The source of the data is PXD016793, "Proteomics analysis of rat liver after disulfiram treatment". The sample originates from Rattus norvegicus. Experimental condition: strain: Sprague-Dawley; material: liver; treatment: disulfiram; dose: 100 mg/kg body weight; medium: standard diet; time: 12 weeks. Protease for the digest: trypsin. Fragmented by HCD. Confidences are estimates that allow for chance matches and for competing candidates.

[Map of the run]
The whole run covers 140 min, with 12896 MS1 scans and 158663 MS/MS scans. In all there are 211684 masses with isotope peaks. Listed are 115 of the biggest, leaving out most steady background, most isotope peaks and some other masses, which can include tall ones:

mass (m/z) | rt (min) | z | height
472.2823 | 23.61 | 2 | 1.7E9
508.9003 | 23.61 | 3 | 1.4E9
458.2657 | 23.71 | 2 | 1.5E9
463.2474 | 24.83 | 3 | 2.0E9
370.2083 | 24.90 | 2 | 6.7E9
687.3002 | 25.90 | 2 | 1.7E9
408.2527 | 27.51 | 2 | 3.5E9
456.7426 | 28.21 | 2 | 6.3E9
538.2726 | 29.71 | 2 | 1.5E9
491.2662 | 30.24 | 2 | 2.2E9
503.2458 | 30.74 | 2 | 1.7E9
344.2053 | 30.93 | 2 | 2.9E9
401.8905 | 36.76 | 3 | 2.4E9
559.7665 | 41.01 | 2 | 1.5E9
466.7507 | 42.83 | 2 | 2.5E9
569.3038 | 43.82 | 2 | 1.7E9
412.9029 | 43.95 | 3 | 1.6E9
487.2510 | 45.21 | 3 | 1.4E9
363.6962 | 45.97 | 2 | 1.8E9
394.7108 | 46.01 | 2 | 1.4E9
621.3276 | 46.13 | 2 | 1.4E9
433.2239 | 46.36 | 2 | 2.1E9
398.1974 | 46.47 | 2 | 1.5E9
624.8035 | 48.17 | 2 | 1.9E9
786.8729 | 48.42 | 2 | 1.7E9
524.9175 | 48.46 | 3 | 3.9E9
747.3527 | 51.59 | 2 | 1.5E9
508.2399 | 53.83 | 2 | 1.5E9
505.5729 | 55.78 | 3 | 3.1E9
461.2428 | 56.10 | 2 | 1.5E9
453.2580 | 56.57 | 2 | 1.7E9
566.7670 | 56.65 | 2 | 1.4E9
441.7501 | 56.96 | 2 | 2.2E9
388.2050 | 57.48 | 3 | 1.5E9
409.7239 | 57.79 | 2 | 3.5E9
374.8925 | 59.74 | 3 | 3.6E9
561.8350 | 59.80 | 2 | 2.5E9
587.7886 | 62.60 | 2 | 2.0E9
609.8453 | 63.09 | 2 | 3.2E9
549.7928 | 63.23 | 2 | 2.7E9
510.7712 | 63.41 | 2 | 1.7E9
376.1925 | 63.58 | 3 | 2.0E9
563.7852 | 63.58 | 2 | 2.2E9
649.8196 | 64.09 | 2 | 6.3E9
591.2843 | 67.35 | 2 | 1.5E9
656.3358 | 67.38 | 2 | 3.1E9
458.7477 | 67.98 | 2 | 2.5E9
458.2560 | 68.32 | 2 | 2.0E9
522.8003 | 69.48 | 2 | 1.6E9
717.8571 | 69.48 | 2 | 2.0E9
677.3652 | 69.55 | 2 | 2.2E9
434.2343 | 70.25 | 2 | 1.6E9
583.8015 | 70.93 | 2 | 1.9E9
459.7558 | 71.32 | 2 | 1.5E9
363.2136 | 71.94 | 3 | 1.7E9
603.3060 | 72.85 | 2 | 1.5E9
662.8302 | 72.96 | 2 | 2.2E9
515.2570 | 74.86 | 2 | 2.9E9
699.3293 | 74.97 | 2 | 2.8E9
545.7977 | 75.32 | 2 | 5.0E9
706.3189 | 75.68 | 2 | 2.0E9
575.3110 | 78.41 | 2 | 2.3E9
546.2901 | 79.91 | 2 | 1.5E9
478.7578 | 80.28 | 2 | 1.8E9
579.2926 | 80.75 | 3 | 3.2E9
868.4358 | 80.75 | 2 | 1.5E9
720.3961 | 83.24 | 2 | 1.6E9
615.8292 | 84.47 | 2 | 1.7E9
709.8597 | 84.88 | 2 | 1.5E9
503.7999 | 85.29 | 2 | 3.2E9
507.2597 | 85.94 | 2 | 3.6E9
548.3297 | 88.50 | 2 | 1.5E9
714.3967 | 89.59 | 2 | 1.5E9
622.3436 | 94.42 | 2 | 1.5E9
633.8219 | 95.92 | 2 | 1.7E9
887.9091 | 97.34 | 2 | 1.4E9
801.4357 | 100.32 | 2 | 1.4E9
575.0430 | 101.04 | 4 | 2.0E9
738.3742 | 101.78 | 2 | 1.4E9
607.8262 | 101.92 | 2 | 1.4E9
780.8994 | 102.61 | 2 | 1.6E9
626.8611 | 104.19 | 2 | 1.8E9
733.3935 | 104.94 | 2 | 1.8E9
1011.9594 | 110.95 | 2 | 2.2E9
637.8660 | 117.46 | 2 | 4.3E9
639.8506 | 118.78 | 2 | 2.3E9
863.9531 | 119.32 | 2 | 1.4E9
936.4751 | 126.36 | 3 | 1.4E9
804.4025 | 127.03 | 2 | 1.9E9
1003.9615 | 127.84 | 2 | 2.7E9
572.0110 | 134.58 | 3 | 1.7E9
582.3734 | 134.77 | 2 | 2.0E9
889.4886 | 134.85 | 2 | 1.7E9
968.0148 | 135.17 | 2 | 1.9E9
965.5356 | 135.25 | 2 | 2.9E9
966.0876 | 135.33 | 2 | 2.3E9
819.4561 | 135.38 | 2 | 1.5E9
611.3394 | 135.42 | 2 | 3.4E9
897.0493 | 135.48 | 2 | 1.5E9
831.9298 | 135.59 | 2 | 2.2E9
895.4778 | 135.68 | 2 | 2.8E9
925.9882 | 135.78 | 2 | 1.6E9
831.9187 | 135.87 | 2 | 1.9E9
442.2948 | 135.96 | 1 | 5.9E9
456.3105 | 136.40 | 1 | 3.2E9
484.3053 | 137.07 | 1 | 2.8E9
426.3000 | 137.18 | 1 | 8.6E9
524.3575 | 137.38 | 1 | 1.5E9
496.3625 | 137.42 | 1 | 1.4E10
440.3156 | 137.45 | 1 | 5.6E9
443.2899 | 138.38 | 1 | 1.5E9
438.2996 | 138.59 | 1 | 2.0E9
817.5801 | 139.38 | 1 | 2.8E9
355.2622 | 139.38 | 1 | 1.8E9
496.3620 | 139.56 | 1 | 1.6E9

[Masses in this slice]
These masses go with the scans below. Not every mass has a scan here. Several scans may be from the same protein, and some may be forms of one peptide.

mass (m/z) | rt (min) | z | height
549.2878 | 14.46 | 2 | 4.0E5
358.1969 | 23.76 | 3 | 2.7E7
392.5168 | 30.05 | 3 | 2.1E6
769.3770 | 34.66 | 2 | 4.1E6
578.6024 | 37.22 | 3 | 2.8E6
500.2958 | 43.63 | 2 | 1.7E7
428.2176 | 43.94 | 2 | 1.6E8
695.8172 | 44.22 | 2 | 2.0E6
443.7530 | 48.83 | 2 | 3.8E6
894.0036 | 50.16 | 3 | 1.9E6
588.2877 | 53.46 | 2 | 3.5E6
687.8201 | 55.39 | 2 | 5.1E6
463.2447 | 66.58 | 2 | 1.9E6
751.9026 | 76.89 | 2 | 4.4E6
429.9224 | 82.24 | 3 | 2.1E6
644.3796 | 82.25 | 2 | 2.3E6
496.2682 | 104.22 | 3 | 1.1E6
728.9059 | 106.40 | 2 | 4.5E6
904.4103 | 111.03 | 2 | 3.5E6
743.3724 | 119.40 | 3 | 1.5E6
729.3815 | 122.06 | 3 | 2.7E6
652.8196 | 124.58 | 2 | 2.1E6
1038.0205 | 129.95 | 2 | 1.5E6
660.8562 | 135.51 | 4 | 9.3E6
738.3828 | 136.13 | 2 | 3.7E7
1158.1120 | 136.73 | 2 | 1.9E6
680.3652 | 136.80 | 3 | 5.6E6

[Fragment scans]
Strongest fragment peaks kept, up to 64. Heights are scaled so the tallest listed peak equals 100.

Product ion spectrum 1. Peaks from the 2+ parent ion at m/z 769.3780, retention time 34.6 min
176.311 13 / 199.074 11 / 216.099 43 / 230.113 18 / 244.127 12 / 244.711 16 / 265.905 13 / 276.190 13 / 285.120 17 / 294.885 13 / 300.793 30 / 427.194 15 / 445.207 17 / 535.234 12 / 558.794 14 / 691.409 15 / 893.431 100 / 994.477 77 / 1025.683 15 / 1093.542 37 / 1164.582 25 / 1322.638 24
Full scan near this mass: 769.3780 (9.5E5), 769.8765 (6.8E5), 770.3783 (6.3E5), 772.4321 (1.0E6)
Likeliest peptide: SQSAAVTPSSTTSSAR
Match probability: 0.90
Explained peaks: 893.431 y(9) | 994.477 y(10) | 216.099 b(2) | 1093.542 y(11) | 1164.582 y(12) | 1322.638 y(14) | 230.113 internal SAA | 445.207 b(5) | 285.120 b(3)-H2O | 427.194 b(5)-H2O | 199.074 b(2)-NH3

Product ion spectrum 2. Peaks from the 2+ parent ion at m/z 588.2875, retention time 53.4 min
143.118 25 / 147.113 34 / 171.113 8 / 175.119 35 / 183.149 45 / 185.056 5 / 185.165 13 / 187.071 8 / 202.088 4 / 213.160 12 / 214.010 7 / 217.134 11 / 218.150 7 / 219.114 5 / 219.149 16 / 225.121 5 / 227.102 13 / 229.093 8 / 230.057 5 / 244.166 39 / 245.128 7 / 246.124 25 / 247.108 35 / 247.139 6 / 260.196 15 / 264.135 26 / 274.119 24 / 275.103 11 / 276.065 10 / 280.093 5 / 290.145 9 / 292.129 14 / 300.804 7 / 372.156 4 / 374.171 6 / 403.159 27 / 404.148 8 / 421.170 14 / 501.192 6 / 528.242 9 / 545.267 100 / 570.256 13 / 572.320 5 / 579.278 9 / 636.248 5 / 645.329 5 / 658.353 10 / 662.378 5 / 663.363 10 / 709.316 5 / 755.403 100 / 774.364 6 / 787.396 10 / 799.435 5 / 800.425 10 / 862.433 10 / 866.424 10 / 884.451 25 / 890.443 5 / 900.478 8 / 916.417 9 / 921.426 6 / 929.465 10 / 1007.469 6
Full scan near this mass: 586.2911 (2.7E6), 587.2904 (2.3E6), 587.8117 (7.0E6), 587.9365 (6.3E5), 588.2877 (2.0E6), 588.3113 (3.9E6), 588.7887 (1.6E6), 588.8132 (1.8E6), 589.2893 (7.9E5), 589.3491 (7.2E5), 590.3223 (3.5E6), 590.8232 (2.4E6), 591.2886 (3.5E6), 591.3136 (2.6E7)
Likeliest peptide: QYEPIPGSER
Match probability: 0.99
Explained peaks: 755.403 y(7) | 545.267 y(5) | 175.119 y(1) | 403.159 b(3)-H2O | 264.135 a(2) | 884.451 y(8) | 274.119 b(2)-H2O | 292.129 b(2) | 421.170 b(3) | 227.102 internal EP | 275.103 b(2)-NH3 | 658.353 y(6) | 528.242 y(5)-NH3 | 579.278 precursor-H2O^2 | 404.148 b(3)-NH3 | 501.192 b(4)-NH3 | 374.171 y(3)-NH3

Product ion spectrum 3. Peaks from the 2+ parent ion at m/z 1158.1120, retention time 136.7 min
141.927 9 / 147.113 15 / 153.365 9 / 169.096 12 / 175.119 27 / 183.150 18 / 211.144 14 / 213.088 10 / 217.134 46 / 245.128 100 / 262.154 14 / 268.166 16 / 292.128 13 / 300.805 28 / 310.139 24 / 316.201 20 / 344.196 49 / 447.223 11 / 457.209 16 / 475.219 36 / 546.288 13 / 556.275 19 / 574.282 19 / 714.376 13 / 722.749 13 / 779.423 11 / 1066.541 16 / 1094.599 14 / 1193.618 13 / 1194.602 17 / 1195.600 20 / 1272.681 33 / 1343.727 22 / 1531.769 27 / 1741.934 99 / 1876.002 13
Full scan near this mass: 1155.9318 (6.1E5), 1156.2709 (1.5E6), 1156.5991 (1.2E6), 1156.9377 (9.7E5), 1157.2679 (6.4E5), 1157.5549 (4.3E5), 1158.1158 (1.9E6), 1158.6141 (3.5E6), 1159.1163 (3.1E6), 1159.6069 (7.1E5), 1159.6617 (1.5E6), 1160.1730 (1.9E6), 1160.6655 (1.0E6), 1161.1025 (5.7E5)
Likeliest peptide: ETPFVPIGMAGFAAIVAYGLYK
Match probability: 0.90
Explained peaks: 1741.934 y(17) | 344.196 internal PFV | 475.219 b(4) | 1272.681 y(12) | 1531.769 y(15) | 310.139 b(3)-H2O | 1343.727 y(13) | 556.275 b(5)-H2O | 574.282 b(5) | 457.209 b(4)-H2O | 268.166 internal PIG | 147.113 y(1) | 292.128 internal AYG | 546.288 a(5) | 714.376 y(6) | 447.223 a(4) | 213.088 b(2)-H2O

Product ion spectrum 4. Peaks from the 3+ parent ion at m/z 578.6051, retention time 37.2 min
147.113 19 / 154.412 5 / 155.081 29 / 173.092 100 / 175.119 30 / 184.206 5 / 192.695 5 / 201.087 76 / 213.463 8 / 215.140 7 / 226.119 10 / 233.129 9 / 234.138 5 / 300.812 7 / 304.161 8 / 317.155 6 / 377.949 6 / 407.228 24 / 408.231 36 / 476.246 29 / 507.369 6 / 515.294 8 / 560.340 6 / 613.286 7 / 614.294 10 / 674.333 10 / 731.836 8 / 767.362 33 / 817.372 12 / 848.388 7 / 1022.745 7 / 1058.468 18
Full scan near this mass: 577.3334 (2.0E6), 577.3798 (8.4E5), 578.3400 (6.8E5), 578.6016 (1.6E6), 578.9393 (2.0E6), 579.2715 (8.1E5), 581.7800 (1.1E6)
Likeliest peptide: AEADSTSVRPEDATER
Match probability: 0.90
Explained peaks: 173.092 a(2) | 201.087 b(2) | 767.362 y(14)^2 | 175.119 y(1) | 476.246 y(4) | 817.372 y(7) | 674.333 y(12)^2 | 731.836 y(13)^2 | 304.161 y(2)

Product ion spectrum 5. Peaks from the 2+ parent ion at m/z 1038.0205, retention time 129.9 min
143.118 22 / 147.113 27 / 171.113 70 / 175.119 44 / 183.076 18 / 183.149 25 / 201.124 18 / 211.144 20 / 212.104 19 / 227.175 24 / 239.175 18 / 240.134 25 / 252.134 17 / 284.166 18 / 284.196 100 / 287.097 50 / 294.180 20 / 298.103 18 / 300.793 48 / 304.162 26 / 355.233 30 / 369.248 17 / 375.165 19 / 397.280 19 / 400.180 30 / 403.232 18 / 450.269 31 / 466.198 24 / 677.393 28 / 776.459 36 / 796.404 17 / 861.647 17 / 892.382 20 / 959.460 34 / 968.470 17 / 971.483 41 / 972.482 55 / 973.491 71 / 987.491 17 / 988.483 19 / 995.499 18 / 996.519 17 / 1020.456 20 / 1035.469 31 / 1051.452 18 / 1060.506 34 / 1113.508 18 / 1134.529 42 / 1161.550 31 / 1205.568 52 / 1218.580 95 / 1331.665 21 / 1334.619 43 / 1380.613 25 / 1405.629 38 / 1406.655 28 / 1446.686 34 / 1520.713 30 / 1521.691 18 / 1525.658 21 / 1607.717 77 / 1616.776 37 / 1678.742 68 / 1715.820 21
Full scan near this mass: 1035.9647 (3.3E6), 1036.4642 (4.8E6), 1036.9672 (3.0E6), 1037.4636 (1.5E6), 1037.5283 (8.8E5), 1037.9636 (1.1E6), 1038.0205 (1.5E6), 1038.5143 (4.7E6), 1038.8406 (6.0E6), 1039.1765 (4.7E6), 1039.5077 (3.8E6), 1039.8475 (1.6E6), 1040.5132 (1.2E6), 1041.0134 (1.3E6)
Likeliest peptide: AVLLASDAEAC(cam)TLEEVVER
Match probability: 0.99
Explained peaks: 284.196 b(3) | 1607.717 y(14) | 171.113 b(2) | 1678.742 y(15) | 1205.568 y(10) | 175.119 y(1) | 1334.619 y(11) | 1134.529 y(9) | 1520.713 y(13) | 304.162 y(2) | 143.118 a(2) | 397.280 b(4) | 403.232 y(3)

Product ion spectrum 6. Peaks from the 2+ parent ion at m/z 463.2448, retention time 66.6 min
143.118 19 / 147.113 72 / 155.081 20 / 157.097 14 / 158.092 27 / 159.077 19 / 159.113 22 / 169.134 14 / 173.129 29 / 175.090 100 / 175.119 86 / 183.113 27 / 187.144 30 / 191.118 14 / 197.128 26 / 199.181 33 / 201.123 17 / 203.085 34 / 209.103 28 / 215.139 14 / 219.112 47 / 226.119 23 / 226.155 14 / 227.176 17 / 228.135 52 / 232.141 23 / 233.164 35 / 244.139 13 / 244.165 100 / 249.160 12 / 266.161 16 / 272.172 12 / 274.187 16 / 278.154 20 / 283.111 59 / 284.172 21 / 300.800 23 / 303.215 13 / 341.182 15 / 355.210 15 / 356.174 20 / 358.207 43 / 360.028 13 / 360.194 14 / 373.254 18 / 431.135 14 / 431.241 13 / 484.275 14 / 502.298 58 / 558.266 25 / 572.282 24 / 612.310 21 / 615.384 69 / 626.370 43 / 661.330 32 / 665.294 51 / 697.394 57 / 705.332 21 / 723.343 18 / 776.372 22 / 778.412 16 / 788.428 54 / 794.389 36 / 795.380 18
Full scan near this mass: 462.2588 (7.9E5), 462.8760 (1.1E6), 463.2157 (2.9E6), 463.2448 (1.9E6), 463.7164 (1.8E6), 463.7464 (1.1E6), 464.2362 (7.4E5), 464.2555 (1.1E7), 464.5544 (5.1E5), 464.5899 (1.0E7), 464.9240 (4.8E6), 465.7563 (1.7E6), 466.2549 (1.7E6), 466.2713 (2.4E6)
Likeliest peptide: M(ox)YLEVVR
Match probability: 0.99
Explained peaks: 175.119 y(1) | 615.384 y(5) | 283.111 a(2) | 502.298 y(4) | 158.092 y(1)-NH3 | 373.254 y(3) | 274.187 y(2) | 360.194 b(3)-CH4SO

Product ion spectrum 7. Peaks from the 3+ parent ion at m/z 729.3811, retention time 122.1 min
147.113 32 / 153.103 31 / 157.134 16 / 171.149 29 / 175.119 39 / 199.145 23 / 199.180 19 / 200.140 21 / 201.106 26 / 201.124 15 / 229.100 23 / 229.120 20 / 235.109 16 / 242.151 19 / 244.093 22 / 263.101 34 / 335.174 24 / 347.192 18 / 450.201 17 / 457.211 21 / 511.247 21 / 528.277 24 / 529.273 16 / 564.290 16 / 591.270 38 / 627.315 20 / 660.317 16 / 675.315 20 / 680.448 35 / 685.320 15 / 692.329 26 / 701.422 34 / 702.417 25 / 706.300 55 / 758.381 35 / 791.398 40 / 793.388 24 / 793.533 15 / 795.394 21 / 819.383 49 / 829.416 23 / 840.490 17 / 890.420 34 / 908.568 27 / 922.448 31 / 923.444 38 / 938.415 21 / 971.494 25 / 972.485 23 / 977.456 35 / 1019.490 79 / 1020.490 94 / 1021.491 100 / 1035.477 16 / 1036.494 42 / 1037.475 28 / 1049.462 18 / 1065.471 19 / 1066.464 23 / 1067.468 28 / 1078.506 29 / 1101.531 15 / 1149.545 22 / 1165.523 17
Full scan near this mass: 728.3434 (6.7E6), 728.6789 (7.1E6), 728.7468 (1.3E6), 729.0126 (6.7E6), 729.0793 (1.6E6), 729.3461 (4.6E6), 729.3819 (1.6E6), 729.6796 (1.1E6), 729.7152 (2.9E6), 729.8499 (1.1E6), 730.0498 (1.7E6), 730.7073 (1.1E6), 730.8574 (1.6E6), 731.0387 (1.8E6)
Likeliest peptide: RPTVLILDEATSALDAESER
Match probability: 0.99
Explained peaks: 706.300 y(6) | 819.383 y(7) | 175.119 y(1) | 591.270 y(5) | 680.448 b(6) | 977.456 y(9) | 890.420 y(8) | 1078.506 y(10) | 908.568 b(8) | 1149.545 y(11) | 793.533 b(7)

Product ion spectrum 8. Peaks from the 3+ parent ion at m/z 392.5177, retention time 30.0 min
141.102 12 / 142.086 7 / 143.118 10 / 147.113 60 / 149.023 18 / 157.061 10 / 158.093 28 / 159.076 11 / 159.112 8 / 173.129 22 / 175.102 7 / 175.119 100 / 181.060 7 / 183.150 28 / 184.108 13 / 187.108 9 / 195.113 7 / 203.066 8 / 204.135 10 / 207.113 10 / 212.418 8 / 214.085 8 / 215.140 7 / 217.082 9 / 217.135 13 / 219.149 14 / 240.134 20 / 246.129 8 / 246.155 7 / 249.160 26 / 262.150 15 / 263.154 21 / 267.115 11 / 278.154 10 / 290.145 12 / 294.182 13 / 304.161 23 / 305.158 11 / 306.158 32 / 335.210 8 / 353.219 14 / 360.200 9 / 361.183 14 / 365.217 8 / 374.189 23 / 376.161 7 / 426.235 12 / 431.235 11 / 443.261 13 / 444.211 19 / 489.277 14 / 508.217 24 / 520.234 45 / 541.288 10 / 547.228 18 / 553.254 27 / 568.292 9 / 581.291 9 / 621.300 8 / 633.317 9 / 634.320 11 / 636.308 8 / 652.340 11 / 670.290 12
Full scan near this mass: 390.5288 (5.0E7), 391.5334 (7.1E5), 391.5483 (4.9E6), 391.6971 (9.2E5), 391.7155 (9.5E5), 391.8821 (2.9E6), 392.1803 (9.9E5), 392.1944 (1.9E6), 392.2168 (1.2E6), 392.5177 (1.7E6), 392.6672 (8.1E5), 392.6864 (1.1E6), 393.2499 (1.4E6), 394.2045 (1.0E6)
Likeliest peptide: SAFDADHAGQR picked at isotope +1
Match probability: 0.75
Explained peaks: 175.119 y(1) | 158.093 y(1)-NH3 | 159.076 b(2) | 431.235 y(4) | 278.154 a(3) | 568.292 y(5) | 360.200 y(3)

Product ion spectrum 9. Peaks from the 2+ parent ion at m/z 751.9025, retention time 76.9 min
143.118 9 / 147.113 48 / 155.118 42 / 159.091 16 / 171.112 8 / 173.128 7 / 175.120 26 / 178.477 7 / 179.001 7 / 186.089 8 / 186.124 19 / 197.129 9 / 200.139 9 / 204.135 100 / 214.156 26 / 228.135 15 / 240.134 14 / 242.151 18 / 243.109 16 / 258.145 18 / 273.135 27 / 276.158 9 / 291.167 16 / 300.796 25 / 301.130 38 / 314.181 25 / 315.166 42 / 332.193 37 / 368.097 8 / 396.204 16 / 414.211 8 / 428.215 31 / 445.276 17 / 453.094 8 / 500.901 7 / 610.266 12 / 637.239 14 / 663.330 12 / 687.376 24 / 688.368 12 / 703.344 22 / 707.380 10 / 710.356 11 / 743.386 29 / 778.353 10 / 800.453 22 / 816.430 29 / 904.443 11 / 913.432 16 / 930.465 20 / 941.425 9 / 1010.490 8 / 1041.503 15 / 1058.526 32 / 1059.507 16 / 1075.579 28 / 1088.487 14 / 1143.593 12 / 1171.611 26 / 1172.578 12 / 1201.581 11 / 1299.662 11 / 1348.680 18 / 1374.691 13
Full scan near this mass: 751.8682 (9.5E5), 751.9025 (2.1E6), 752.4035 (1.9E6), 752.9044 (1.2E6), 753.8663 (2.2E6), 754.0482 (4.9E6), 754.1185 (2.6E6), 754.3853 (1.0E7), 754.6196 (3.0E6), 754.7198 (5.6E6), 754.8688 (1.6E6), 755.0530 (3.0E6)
Likeliest peptide: KEVYAHAGTTLQGK
Match probability: 0.90
Explained peaks: 204.135 y(2) | 147.113 y(1) | 315.166 y(3)-NH3 | 332.193 y(3) | 1058.526 b(10) | 743.386 precursor-NH3^2 | 1171.611 b(11) | 314.181 y(3)-H2O | 687.376 y(7)-NH3 | 186.124 y(2)-H2O | 258.145 b(2) | 445.276 y(4) | 1041.503 b(10)-NH3 | 240.134 b(2)-H2O | 1374.691 y(13) | 1299.662 b(12) | 710.356 b(6)-H2O

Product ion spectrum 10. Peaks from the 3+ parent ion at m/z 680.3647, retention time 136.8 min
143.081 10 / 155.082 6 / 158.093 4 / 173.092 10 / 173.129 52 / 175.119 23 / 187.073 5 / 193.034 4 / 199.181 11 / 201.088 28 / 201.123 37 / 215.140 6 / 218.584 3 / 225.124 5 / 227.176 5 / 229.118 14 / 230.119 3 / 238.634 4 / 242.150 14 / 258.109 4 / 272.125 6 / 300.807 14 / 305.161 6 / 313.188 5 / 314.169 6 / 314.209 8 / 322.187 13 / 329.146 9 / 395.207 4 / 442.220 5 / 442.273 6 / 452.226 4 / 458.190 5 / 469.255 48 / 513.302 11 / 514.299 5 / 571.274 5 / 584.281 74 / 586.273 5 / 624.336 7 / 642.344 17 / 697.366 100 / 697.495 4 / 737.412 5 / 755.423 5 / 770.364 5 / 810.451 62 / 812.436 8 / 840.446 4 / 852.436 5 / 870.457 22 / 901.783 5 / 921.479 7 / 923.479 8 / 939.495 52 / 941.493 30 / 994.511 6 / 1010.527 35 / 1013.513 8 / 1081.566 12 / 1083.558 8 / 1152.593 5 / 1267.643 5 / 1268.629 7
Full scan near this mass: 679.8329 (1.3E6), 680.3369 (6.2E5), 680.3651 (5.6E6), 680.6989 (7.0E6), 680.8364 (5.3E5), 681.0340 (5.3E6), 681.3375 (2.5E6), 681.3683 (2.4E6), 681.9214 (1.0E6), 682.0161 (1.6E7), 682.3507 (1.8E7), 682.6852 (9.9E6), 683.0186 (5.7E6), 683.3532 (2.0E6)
Likeliest peptide: DAAFKILNPM(ox)TVPRFFR
Match probability: 0.50
Explained peaks: 469.255 y(3) | 175.119 y(1) | 322.187 y(2) | 305.161 y(2)-NH3 | 187.073 b(2) | 452.226 y(3)-NH3 | 258.109 b(3) | 158.093 y(1)-NH3

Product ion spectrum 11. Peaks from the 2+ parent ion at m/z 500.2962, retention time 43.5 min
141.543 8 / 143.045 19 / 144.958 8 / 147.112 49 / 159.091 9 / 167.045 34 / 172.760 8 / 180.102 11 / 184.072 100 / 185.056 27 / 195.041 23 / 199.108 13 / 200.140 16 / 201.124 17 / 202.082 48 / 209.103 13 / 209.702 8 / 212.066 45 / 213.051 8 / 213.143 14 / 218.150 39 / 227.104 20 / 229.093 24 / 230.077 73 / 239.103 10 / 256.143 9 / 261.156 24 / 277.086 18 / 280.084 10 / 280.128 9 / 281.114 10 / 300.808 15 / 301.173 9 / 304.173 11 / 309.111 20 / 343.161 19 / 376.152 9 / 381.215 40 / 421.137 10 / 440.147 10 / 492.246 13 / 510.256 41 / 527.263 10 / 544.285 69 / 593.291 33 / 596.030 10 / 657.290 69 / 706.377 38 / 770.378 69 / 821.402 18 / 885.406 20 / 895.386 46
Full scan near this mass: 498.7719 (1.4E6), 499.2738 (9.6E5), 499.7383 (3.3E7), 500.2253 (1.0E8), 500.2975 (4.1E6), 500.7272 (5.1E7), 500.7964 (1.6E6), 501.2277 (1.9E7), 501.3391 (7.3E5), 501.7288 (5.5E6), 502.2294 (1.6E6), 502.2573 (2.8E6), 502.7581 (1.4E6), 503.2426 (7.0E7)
Likeliest peptide: none found

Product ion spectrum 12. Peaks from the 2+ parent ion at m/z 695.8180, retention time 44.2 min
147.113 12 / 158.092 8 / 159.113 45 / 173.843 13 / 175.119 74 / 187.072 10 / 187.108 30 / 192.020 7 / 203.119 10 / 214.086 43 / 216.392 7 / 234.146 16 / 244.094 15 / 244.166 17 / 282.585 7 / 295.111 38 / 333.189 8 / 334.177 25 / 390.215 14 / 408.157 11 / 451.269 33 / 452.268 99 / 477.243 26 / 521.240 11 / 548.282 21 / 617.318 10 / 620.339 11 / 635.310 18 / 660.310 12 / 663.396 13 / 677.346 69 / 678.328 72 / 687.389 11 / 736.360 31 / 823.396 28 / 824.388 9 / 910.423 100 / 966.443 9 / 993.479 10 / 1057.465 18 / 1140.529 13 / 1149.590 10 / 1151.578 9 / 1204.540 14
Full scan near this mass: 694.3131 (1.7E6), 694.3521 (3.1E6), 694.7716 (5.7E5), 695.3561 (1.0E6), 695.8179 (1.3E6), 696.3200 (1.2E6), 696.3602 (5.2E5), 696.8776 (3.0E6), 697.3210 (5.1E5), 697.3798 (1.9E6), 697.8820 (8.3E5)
Likeliest peptide: SVFM(ox)SSTSASGTGR
Match probability: 0.99
Explained peaks: 910.423 y(10) | 175.119 y(1) | 159.113 a(2) | 295.111 internal FM(ox) | 736.360 y(8) | 187.108 b(2) | 823.396 y(9) | 477.243 y(5) | 334.177 b(3) | 548.282 y(6) | 635.310 y(7) | 1057.465 y(11) | 390.215 y(4) | 1204.540 y(12) | 1140.529 y(12)-CH4SO | 333.189 y(3) | 158.092 y(1)-NH3

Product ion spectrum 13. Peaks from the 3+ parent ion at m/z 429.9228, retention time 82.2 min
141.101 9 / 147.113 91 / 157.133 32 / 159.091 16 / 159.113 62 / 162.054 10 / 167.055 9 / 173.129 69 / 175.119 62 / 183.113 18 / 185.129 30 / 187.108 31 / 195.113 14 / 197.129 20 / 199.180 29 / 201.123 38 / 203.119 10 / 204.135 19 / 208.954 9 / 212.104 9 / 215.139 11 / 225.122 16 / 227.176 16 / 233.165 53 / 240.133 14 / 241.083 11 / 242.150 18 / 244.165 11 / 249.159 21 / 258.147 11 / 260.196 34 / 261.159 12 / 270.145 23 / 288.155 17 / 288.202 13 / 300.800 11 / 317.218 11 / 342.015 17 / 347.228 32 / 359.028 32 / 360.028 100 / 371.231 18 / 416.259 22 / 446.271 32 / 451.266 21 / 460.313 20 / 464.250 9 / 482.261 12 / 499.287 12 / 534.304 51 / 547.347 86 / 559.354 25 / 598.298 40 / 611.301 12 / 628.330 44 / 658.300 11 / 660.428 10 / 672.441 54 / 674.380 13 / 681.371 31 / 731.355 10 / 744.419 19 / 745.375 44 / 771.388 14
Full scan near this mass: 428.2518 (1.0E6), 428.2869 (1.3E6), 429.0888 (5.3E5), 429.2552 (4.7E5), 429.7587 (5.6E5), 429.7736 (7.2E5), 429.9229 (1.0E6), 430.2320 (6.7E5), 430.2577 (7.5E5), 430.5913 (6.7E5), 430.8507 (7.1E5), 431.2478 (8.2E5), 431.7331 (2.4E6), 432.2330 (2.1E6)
Likeliest peptide: KELQELSLSIK
Match probability: 0.99
Explained peaks: 147.113 y(1) | 547.347 y(5) | 628.330 b(5) | 260.196 y(2) | 347.228 y(3) | 270.145 internal SLS-H2O | 460.313 y(4) | 371.231 b(3) | 288.155 internal SLS | 240.133 b(2)-H2O | 482.261 b(4)-NH3 | 499.287 b(4) | 611.301 b(5)-NH3 | 258.147 b(2) | 660.428 y(6)

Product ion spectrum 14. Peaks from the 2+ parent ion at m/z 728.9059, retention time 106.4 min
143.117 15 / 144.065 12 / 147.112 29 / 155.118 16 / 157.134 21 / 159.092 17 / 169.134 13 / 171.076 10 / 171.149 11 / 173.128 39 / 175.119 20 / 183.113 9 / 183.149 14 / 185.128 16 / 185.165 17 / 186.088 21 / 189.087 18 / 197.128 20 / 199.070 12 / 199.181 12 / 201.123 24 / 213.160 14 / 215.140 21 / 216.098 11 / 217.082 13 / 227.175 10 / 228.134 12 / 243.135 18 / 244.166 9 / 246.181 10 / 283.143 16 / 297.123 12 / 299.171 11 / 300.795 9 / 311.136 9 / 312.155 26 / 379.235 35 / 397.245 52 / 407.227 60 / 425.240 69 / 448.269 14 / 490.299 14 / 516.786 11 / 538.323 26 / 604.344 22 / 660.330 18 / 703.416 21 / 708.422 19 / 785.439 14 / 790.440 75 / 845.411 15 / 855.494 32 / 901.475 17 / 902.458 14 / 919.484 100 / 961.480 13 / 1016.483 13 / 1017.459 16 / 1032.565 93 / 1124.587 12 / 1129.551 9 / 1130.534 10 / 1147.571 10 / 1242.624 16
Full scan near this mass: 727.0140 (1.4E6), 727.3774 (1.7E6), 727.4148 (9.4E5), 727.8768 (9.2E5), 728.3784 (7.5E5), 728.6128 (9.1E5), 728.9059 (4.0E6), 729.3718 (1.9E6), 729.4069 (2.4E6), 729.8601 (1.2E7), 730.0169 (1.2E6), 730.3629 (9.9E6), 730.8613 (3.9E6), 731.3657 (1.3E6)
Likeliest peptide: (pyro)-QISILESVNTNKK
Match probability: 0.99
Explained peaks: 919.484 y(8) | 1032.565 y(9) | 790.440 y(7) | 425.240 b(4) | 407.227 b(4)-H2O | 397.245 a(4) | 173.128 internal IS-CO | 147.112 y(1) | 538.323 b(5) | 312.155 b(3) | 201.123 internal IS | 604.344 y(5) | 215.140 internal LE-CO | 703.416 y(6) | 197.128 a(2) | 243.135 internal LE | 189.087 internal ES-CO | 901.475 y(8)-H2O | 490.299 y(4) | 902.458 y(8)-NH3 | 217.082 internal ES | 199.181 internal IL-CO | 199.070 internal ES-H2O | 216.098 internal NT | 516.786 y(9)^2 | 227.175 internal IL | 183.113 internal IS-H2O

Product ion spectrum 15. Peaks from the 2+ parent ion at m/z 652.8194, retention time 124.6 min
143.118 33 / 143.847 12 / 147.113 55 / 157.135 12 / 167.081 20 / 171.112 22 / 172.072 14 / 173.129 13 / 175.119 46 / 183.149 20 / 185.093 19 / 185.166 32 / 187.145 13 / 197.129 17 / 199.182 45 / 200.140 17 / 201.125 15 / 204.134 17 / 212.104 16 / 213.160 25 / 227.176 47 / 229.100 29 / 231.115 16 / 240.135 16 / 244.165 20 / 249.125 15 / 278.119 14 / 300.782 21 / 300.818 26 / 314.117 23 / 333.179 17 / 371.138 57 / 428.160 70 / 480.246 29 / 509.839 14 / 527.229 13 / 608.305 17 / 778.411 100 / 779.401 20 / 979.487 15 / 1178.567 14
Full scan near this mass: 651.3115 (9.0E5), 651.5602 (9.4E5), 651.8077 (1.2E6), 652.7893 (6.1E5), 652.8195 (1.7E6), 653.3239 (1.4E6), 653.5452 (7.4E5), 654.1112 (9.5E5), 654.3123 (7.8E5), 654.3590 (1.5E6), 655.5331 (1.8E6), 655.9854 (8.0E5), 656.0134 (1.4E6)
Likeliest peptide: C(pyrocam)IGGGVGLQFGEK
Match probability: 0.70
Explained peaks: 778.411 y(7) | 428.160 b(5) | 371.138 b(4) | 147.113 y(1) | 229.100 a(2) | 480.246 y(4) | 314.117 b(3) | 608.305 y(5) | 333.179 y(3) | 172.072 internal GGG | 527.229 b(6)

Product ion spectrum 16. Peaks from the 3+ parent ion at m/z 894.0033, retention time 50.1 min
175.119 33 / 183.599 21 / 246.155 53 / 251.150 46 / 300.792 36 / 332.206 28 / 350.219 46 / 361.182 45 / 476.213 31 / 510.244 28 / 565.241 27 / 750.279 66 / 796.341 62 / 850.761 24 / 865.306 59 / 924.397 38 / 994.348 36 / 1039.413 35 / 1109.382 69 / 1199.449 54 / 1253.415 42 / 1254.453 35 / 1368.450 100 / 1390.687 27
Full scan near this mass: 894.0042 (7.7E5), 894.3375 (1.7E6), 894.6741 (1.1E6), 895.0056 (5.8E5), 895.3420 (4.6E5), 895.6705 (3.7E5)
Likeliest peptide: HLVC(cam)NGDQDC(cam)LDGSDEDNC(cam)DDAR
Match probability: 0.99
Explained peaks: 1368.450 y(12) | 1109.382 y(9) | 750.279 y(6) | 796.341 b(7) | 865.306 y(7) | 1199.449 b(10) | 246.155 y(2) | 350.219 b(3) | 251.150 b(2) | 361.182 y(3) | 1253.415 y(11) | 924.397 b(8) | 994.348 y(8) | 1039.413 b(9) | 175.119 y(1) | 476.213 y(4) | 332.206 b(3)-H2O | 510.244 b(4)

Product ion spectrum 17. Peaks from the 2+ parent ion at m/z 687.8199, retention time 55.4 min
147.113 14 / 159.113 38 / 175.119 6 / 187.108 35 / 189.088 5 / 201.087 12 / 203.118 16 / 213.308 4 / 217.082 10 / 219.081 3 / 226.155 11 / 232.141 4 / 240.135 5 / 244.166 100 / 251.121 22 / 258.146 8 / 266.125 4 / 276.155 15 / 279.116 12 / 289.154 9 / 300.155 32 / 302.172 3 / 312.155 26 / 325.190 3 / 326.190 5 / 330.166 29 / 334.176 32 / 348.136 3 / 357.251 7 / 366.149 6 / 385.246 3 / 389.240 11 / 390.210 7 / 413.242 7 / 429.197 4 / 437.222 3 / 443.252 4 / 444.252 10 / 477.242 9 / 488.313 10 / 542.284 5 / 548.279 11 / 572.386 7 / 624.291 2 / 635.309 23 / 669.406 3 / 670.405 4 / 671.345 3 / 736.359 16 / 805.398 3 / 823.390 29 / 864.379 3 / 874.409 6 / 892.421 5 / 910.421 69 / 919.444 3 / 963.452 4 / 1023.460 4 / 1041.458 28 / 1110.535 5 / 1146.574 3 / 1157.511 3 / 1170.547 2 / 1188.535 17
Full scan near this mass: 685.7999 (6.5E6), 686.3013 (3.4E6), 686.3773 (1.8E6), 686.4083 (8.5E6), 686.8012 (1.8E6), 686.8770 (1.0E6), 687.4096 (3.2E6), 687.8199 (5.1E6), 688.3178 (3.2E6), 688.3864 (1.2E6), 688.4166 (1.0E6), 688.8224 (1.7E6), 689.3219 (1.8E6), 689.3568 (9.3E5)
Against scan 12, the neutral mass is about 16.00 Da lighter. Recurring here: scan 12's y(1), y(4), y(5), y(6), y(7), y(8), y(9) and y(10). Shifted by that mass: that scan's y(11) to 1041.458, y(12) to 1188.535.
Likeliest peptide: SVFMSSTSASGTGR
Match probability: 0.99
Explained peaks: 910.421 y(10) | 159.113 a(2) | 187.108 b(2) | 334.176 b(3) | 823.390 y(9) | 1041.458 y(11) | 635.309 y(7) | 251.121 internal FM-CO | 1188.535 y(12) | 736.359 y(8) | 279.116 internal FM | 548.279 y(6) | 477.242 y(5) | 390.210 y(4) | 175.119 y(1) | 366.149 internal FMS | 189.088 internal ST | 1023.460 y(11)-H2O | 232.141 y(2) | 348.136 internal FMS-H2O | 219.081 internal MS

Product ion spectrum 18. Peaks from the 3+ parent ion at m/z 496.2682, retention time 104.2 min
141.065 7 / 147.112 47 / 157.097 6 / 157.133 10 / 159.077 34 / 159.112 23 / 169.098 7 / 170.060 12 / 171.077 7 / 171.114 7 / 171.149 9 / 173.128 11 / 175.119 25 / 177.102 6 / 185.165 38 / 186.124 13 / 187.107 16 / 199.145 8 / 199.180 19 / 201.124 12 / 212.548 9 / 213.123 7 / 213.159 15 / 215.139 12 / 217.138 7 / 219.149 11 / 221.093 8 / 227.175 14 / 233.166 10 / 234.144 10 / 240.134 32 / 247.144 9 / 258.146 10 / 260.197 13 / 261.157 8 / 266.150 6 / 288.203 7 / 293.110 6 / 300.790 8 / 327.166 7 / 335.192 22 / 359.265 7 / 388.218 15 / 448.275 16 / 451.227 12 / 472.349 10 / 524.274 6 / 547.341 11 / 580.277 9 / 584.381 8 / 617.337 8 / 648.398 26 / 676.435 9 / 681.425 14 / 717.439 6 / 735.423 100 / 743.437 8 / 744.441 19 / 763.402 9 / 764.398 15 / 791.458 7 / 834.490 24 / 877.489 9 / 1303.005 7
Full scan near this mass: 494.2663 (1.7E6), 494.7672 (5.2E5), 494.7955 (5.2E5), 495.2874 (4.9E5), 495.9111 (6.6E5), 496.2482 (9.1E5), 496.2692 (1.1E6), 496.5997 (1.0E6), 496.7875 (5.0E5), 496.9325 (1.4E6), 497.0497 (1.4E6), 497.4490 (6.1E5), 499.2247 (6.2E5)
Likeliest peptide: no peptide assigned

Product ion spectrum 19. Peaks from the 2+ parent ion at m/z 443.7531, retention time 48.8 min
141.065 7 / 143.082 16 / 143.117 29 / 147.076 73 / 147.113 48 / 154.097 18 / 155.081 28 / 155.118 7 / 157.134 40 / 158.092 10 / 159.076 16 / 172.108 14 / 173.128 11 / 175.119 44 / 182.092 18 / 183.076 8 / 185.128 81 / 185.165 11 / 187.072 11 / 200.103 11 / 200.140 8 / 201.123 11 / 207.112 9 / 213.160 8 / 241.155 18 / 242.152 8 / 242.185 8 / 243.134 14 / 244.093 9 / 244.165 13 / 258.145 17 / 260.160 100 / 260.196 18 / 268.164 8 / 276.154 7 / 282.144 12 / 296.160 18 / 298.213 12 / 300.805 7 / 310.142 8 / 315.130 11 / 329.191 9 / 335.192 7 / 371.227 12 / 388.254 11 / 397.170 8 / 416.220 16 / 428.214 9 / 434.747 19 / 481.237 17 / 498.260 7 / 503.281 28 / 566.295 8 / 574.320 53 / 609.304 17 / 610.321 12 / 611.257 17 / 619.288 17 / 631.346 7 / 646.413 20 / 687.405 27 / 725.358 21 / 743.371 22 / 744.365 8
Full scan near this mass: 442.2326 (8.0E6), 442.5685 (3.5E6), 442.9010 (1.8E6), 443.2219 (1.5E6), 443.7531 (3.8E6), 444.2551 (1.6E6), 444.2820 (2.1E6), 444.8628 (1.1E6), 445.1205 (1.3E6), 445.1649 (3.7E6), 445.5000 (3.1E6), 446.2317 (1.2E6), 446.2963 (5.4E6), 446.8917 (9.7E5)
Likeliest peptide: QALADQLK
Match probability: 0.99
Explained peaks: 574.320 y(5) | 147.113 y(1) | 503.281 y(4) | 687.405 y(6) | 434.747 precursor-H2O^2 | 260.196 y(2) | 182.092 b(2)-H2O | 296.160 b(3)-NH3 | 609.304 b(6)-H2O | 481.237 b(5)-H2O | 172.108 a(2) | 371.227 y(3)-NH3 | 388.254 y(3) | 315.130 internal ADQ | 200.103 b(2) | 428.214 internal LADQ | 242.185 y(2)-H2O | 183.076 b(2)-NH3

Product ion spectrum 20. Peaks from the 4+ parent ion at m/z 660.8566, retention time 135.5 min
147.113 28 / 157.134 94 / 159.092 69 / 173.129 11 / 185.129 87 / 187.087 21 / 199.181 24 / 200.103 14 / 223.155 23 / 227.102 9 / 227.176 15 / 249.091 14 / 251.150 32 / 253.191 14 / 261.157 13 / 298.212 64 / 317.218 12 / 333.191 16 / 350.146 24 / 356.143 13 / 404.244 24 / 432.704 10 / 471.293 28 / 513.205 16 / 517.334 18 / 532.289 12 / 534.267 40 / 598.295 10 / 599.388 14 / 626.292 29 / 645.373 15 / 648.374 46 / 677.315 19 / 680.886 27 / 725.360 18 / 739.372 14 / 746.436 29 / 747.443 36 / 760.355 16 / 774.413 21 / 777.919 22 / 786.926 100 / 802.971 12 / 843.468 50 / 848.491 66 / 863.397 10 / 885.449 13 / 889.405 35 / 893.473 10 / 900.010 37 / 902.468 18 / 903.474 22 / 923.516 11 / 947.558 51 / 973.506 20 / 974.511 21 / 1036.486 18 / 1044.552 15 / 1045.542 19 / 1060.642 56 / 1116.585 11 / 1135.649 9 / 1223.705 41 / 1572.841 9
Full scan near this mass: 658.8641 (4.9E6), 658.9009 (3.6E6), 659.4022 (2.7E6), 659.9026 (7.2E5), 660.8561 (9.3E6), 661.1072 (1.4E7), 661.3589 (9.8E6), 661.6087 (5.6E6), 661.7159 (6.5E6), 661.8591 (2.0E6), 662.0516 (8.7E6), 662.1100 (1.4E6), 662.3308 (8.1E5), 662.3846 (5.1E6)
Likeliest peptide: HIPDAPEEFISELAEHLIKPLNK
Match probability: 0.90
Explained peaks: 534.267 b(5) | 889.405 b(8) | 251.150 b(2) | 746.436 y(13)^2 | 471.293 y(4) | 147.113 y(1) | 223.155 a(2) | 599.388 y(5) | 261.157 y(2) | 802.971 y(14)^2
Looks chimeric with: TM(ox)LDSLWAAAQELQAWK (3+, m/z 660.00): 249.091 b(2) | 333.191 y(2) | 532.289 y(4) | 645.373 y(5) | 677.315 b(6) | 774.413 y(6) | 863.397 b(7) | 902.468 y(7) | 973.506 y(8) | 1044.552 y(9)

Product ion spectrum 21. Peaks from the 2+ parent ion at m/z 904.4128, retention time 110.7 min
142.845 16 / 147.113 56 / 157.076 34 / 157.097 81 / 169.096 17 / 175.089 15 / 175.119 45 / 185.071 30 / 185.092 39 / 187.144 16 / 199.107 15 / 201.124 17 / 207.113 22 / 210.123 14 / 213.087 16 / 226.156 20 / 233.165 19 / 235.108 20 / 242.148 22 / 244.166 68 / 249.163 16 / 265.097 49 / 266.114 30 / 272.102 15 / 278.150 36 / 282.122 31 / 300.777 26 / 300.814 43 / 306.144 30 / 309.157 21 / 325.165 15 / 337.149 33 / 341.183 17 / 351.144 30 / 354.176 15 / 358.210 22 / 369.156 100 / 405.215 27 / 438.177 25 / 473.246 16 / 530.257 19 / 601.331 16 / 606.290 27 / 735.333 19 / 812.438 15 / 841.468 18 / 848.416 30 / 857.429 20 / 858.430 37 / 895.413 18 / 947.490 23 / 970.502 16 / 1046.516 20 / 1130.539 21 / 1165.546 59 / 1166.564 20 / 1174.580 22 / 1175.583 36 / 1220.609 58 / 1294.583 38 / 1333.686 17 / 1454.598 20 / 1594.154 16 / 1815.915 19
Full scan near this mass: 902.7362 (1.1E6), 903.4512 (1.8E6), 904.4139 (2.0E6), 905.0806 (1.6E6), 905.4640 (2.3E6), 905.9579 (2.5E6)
Likeliest peptide: QGPAC(cam)ESMVLEAMEGAK
Match probability: 0.85
Explained peaks: 1165.546 y(11) | 147.113 y(1) | 1294.583 y(12) | 337.149 b(4)-NH3 | 848.416 y(8) | 266.114 b(3)-NH3 | 606.290 y(6) | 947.490 y(9) | 735.333 y(7) | 201.124 y(2)-NH3 | 354.176 b(4)

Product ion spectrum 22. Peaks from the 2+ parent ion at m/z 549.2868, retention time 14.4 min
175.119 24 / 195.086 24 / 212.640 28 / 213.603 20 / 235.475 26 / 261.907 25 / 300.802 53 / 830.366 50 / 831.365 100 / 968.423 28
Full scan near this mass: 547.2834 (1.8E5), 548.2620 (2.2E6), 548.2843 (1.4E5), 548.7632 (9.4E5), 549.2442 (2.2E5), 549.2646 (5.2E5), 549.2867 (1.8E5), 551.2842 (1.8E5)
Likeliest peptide: none found

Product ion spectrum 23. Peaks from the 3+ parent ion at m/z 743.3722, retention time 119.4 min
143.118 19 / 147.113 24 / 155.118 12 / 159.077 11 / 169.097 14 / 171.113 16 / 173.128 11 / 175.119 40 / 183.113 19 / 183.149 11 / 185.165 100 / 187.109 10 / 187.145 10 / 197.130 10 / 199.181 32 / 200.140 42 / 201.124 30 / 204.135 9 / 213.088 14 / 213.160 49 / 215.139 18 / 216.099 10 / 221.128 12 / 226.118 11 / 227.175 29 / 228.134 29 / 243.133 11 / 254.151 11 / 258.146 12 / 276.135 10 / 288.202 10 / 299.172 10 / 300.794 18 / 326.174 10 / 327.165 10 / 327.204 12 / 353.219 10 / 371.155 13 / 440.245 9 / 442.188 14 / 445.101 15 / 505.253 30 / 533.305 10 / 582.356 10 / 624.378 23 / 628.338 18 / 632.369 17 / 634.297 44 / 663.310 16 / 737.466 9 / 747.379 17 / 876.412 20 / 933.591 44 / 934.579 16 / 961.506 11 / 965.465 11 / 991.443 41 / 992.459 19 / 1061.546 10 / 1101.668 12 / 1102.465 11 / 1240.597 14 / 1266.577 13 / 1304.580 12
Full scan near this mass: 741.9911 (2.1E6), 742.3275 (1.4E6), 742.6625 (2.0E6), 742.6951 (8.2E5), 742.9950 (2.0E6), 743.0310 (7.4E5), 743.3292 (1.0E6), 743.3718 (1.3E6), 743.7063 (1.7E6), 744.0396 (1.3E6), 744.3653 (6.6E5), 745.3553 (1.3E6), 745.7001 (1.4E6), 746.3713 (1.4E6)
Likeliest peptide: KKPDITFMFQDEIEGC(cam)LR picked at isotope +1
Match probability: 0.99
Explained peaks: 634.297 y(5) | 991.443 y(8) | 175.119 y(1) | 505.253 y(4) | 876.412 y(7) | 747.379 y(6) | 1266.577 y(10) | 961.506 b(8) | 1102.465 y(9)-NH3 | 288.202 y(2) | 582.356 b(5)

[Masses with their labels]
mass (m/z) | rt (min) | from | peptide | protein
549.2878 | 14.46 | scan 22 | no label | -
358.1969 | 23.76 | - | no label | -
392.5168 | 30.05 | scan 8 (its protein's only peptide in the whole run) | SAFDADHAGQR picked at isotope +1 (uncertain) | Ylpm1, if the peptide is right (rests on one peptide)
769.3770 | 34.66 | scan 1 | SQSAAVTPSSTTSSAR | Adrm1
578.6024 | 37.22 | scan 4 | AEADSTSVRPEDATER | Inf2
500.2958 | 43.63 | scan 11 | no label | -
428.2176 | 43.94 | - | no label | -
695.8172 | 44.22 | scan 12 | SVFM(ox)SSTSASGTGR | Ufl1
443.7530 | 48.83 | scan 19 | QALADQLK | Ufl1
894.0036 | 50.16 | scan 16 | HLVC(cam)NGDQDC(cam)LDGSDEDNC(cam)DDAR | C8a
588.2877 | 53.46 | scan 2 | QYEPIPGSER | C8a
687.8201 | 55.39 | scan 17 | SVFMSSTSASGTGR | Ufl1
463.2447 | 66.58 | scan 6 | M(ox)YLEVVR | Ufl1
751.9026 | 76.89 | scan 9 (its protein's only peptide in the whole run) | KEVYAHAGTTLQGK | Klhl22 (rests on one peptide)
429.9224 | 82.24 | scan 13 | KELQELSLSIK | Ufl1
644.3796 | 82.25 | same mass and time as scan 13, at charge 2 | KELQELSLSIK | Ufl1
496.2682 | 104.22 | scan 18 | no label | -
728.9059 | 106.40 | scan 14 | (pyro)-QISILESVNTNKK | Ufl1
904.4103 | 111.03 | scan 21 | QGPAC(cam)ESMVLEAMEGAK | C8a
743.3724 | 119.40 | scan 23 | KKPDITFMFQDEIEGC(cam)LR picked at isotope +1 | Ufl1
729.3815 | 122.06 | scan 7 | RPTVLILDEATSALDAESER | Abcb8
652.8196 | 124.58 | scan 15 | C(pyrocam)IGGGVGLQFGEK (uncertain) | C8a, if the peptide is right
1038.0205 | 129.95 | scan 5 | AVLLASDAEAC(cam)TLEEVVER | Inf2
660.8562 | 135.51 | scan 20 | HIPDAPEEFISELAEHLIKPLNK | Ufl1
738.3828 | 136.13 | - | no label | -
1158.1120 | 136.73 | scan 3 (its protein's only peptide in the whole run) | ETPFVPIGMAGFAAIVAYGLYK | Higd1a (rests on one peptide)
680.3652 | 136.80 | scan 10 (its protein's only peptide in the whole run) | DAAFKILNPM(ox)TVPRFFR (uncertain) | Cog3, if the peptide is right (rests on one peptide)

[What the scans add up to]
- Scans 2, 16 and 21: 3 peptides of Complement C8 alpha chain (C8a, D3ZWD6). These scans cover residues 112-134, 142-151 and 524-540 of its 587 residues. Scan 15 may belong here too.
- Scans 4 and 5: 2 peptides of Inverted formin 2 (Inf2, A0ABK0LVR6). These scans cover residues 347-365 and 1183-1198 of its 1286 residues.
- Scans 6, 12, 13, 14, 17, 19, 20 and 23: 7 peptides of E3 UFM1-protein ligase 1 (Ufl1, B2GV24). These scans cover residues 403-415, 470-487, 489-532, 669-676 and 769-779 of its 793 residues.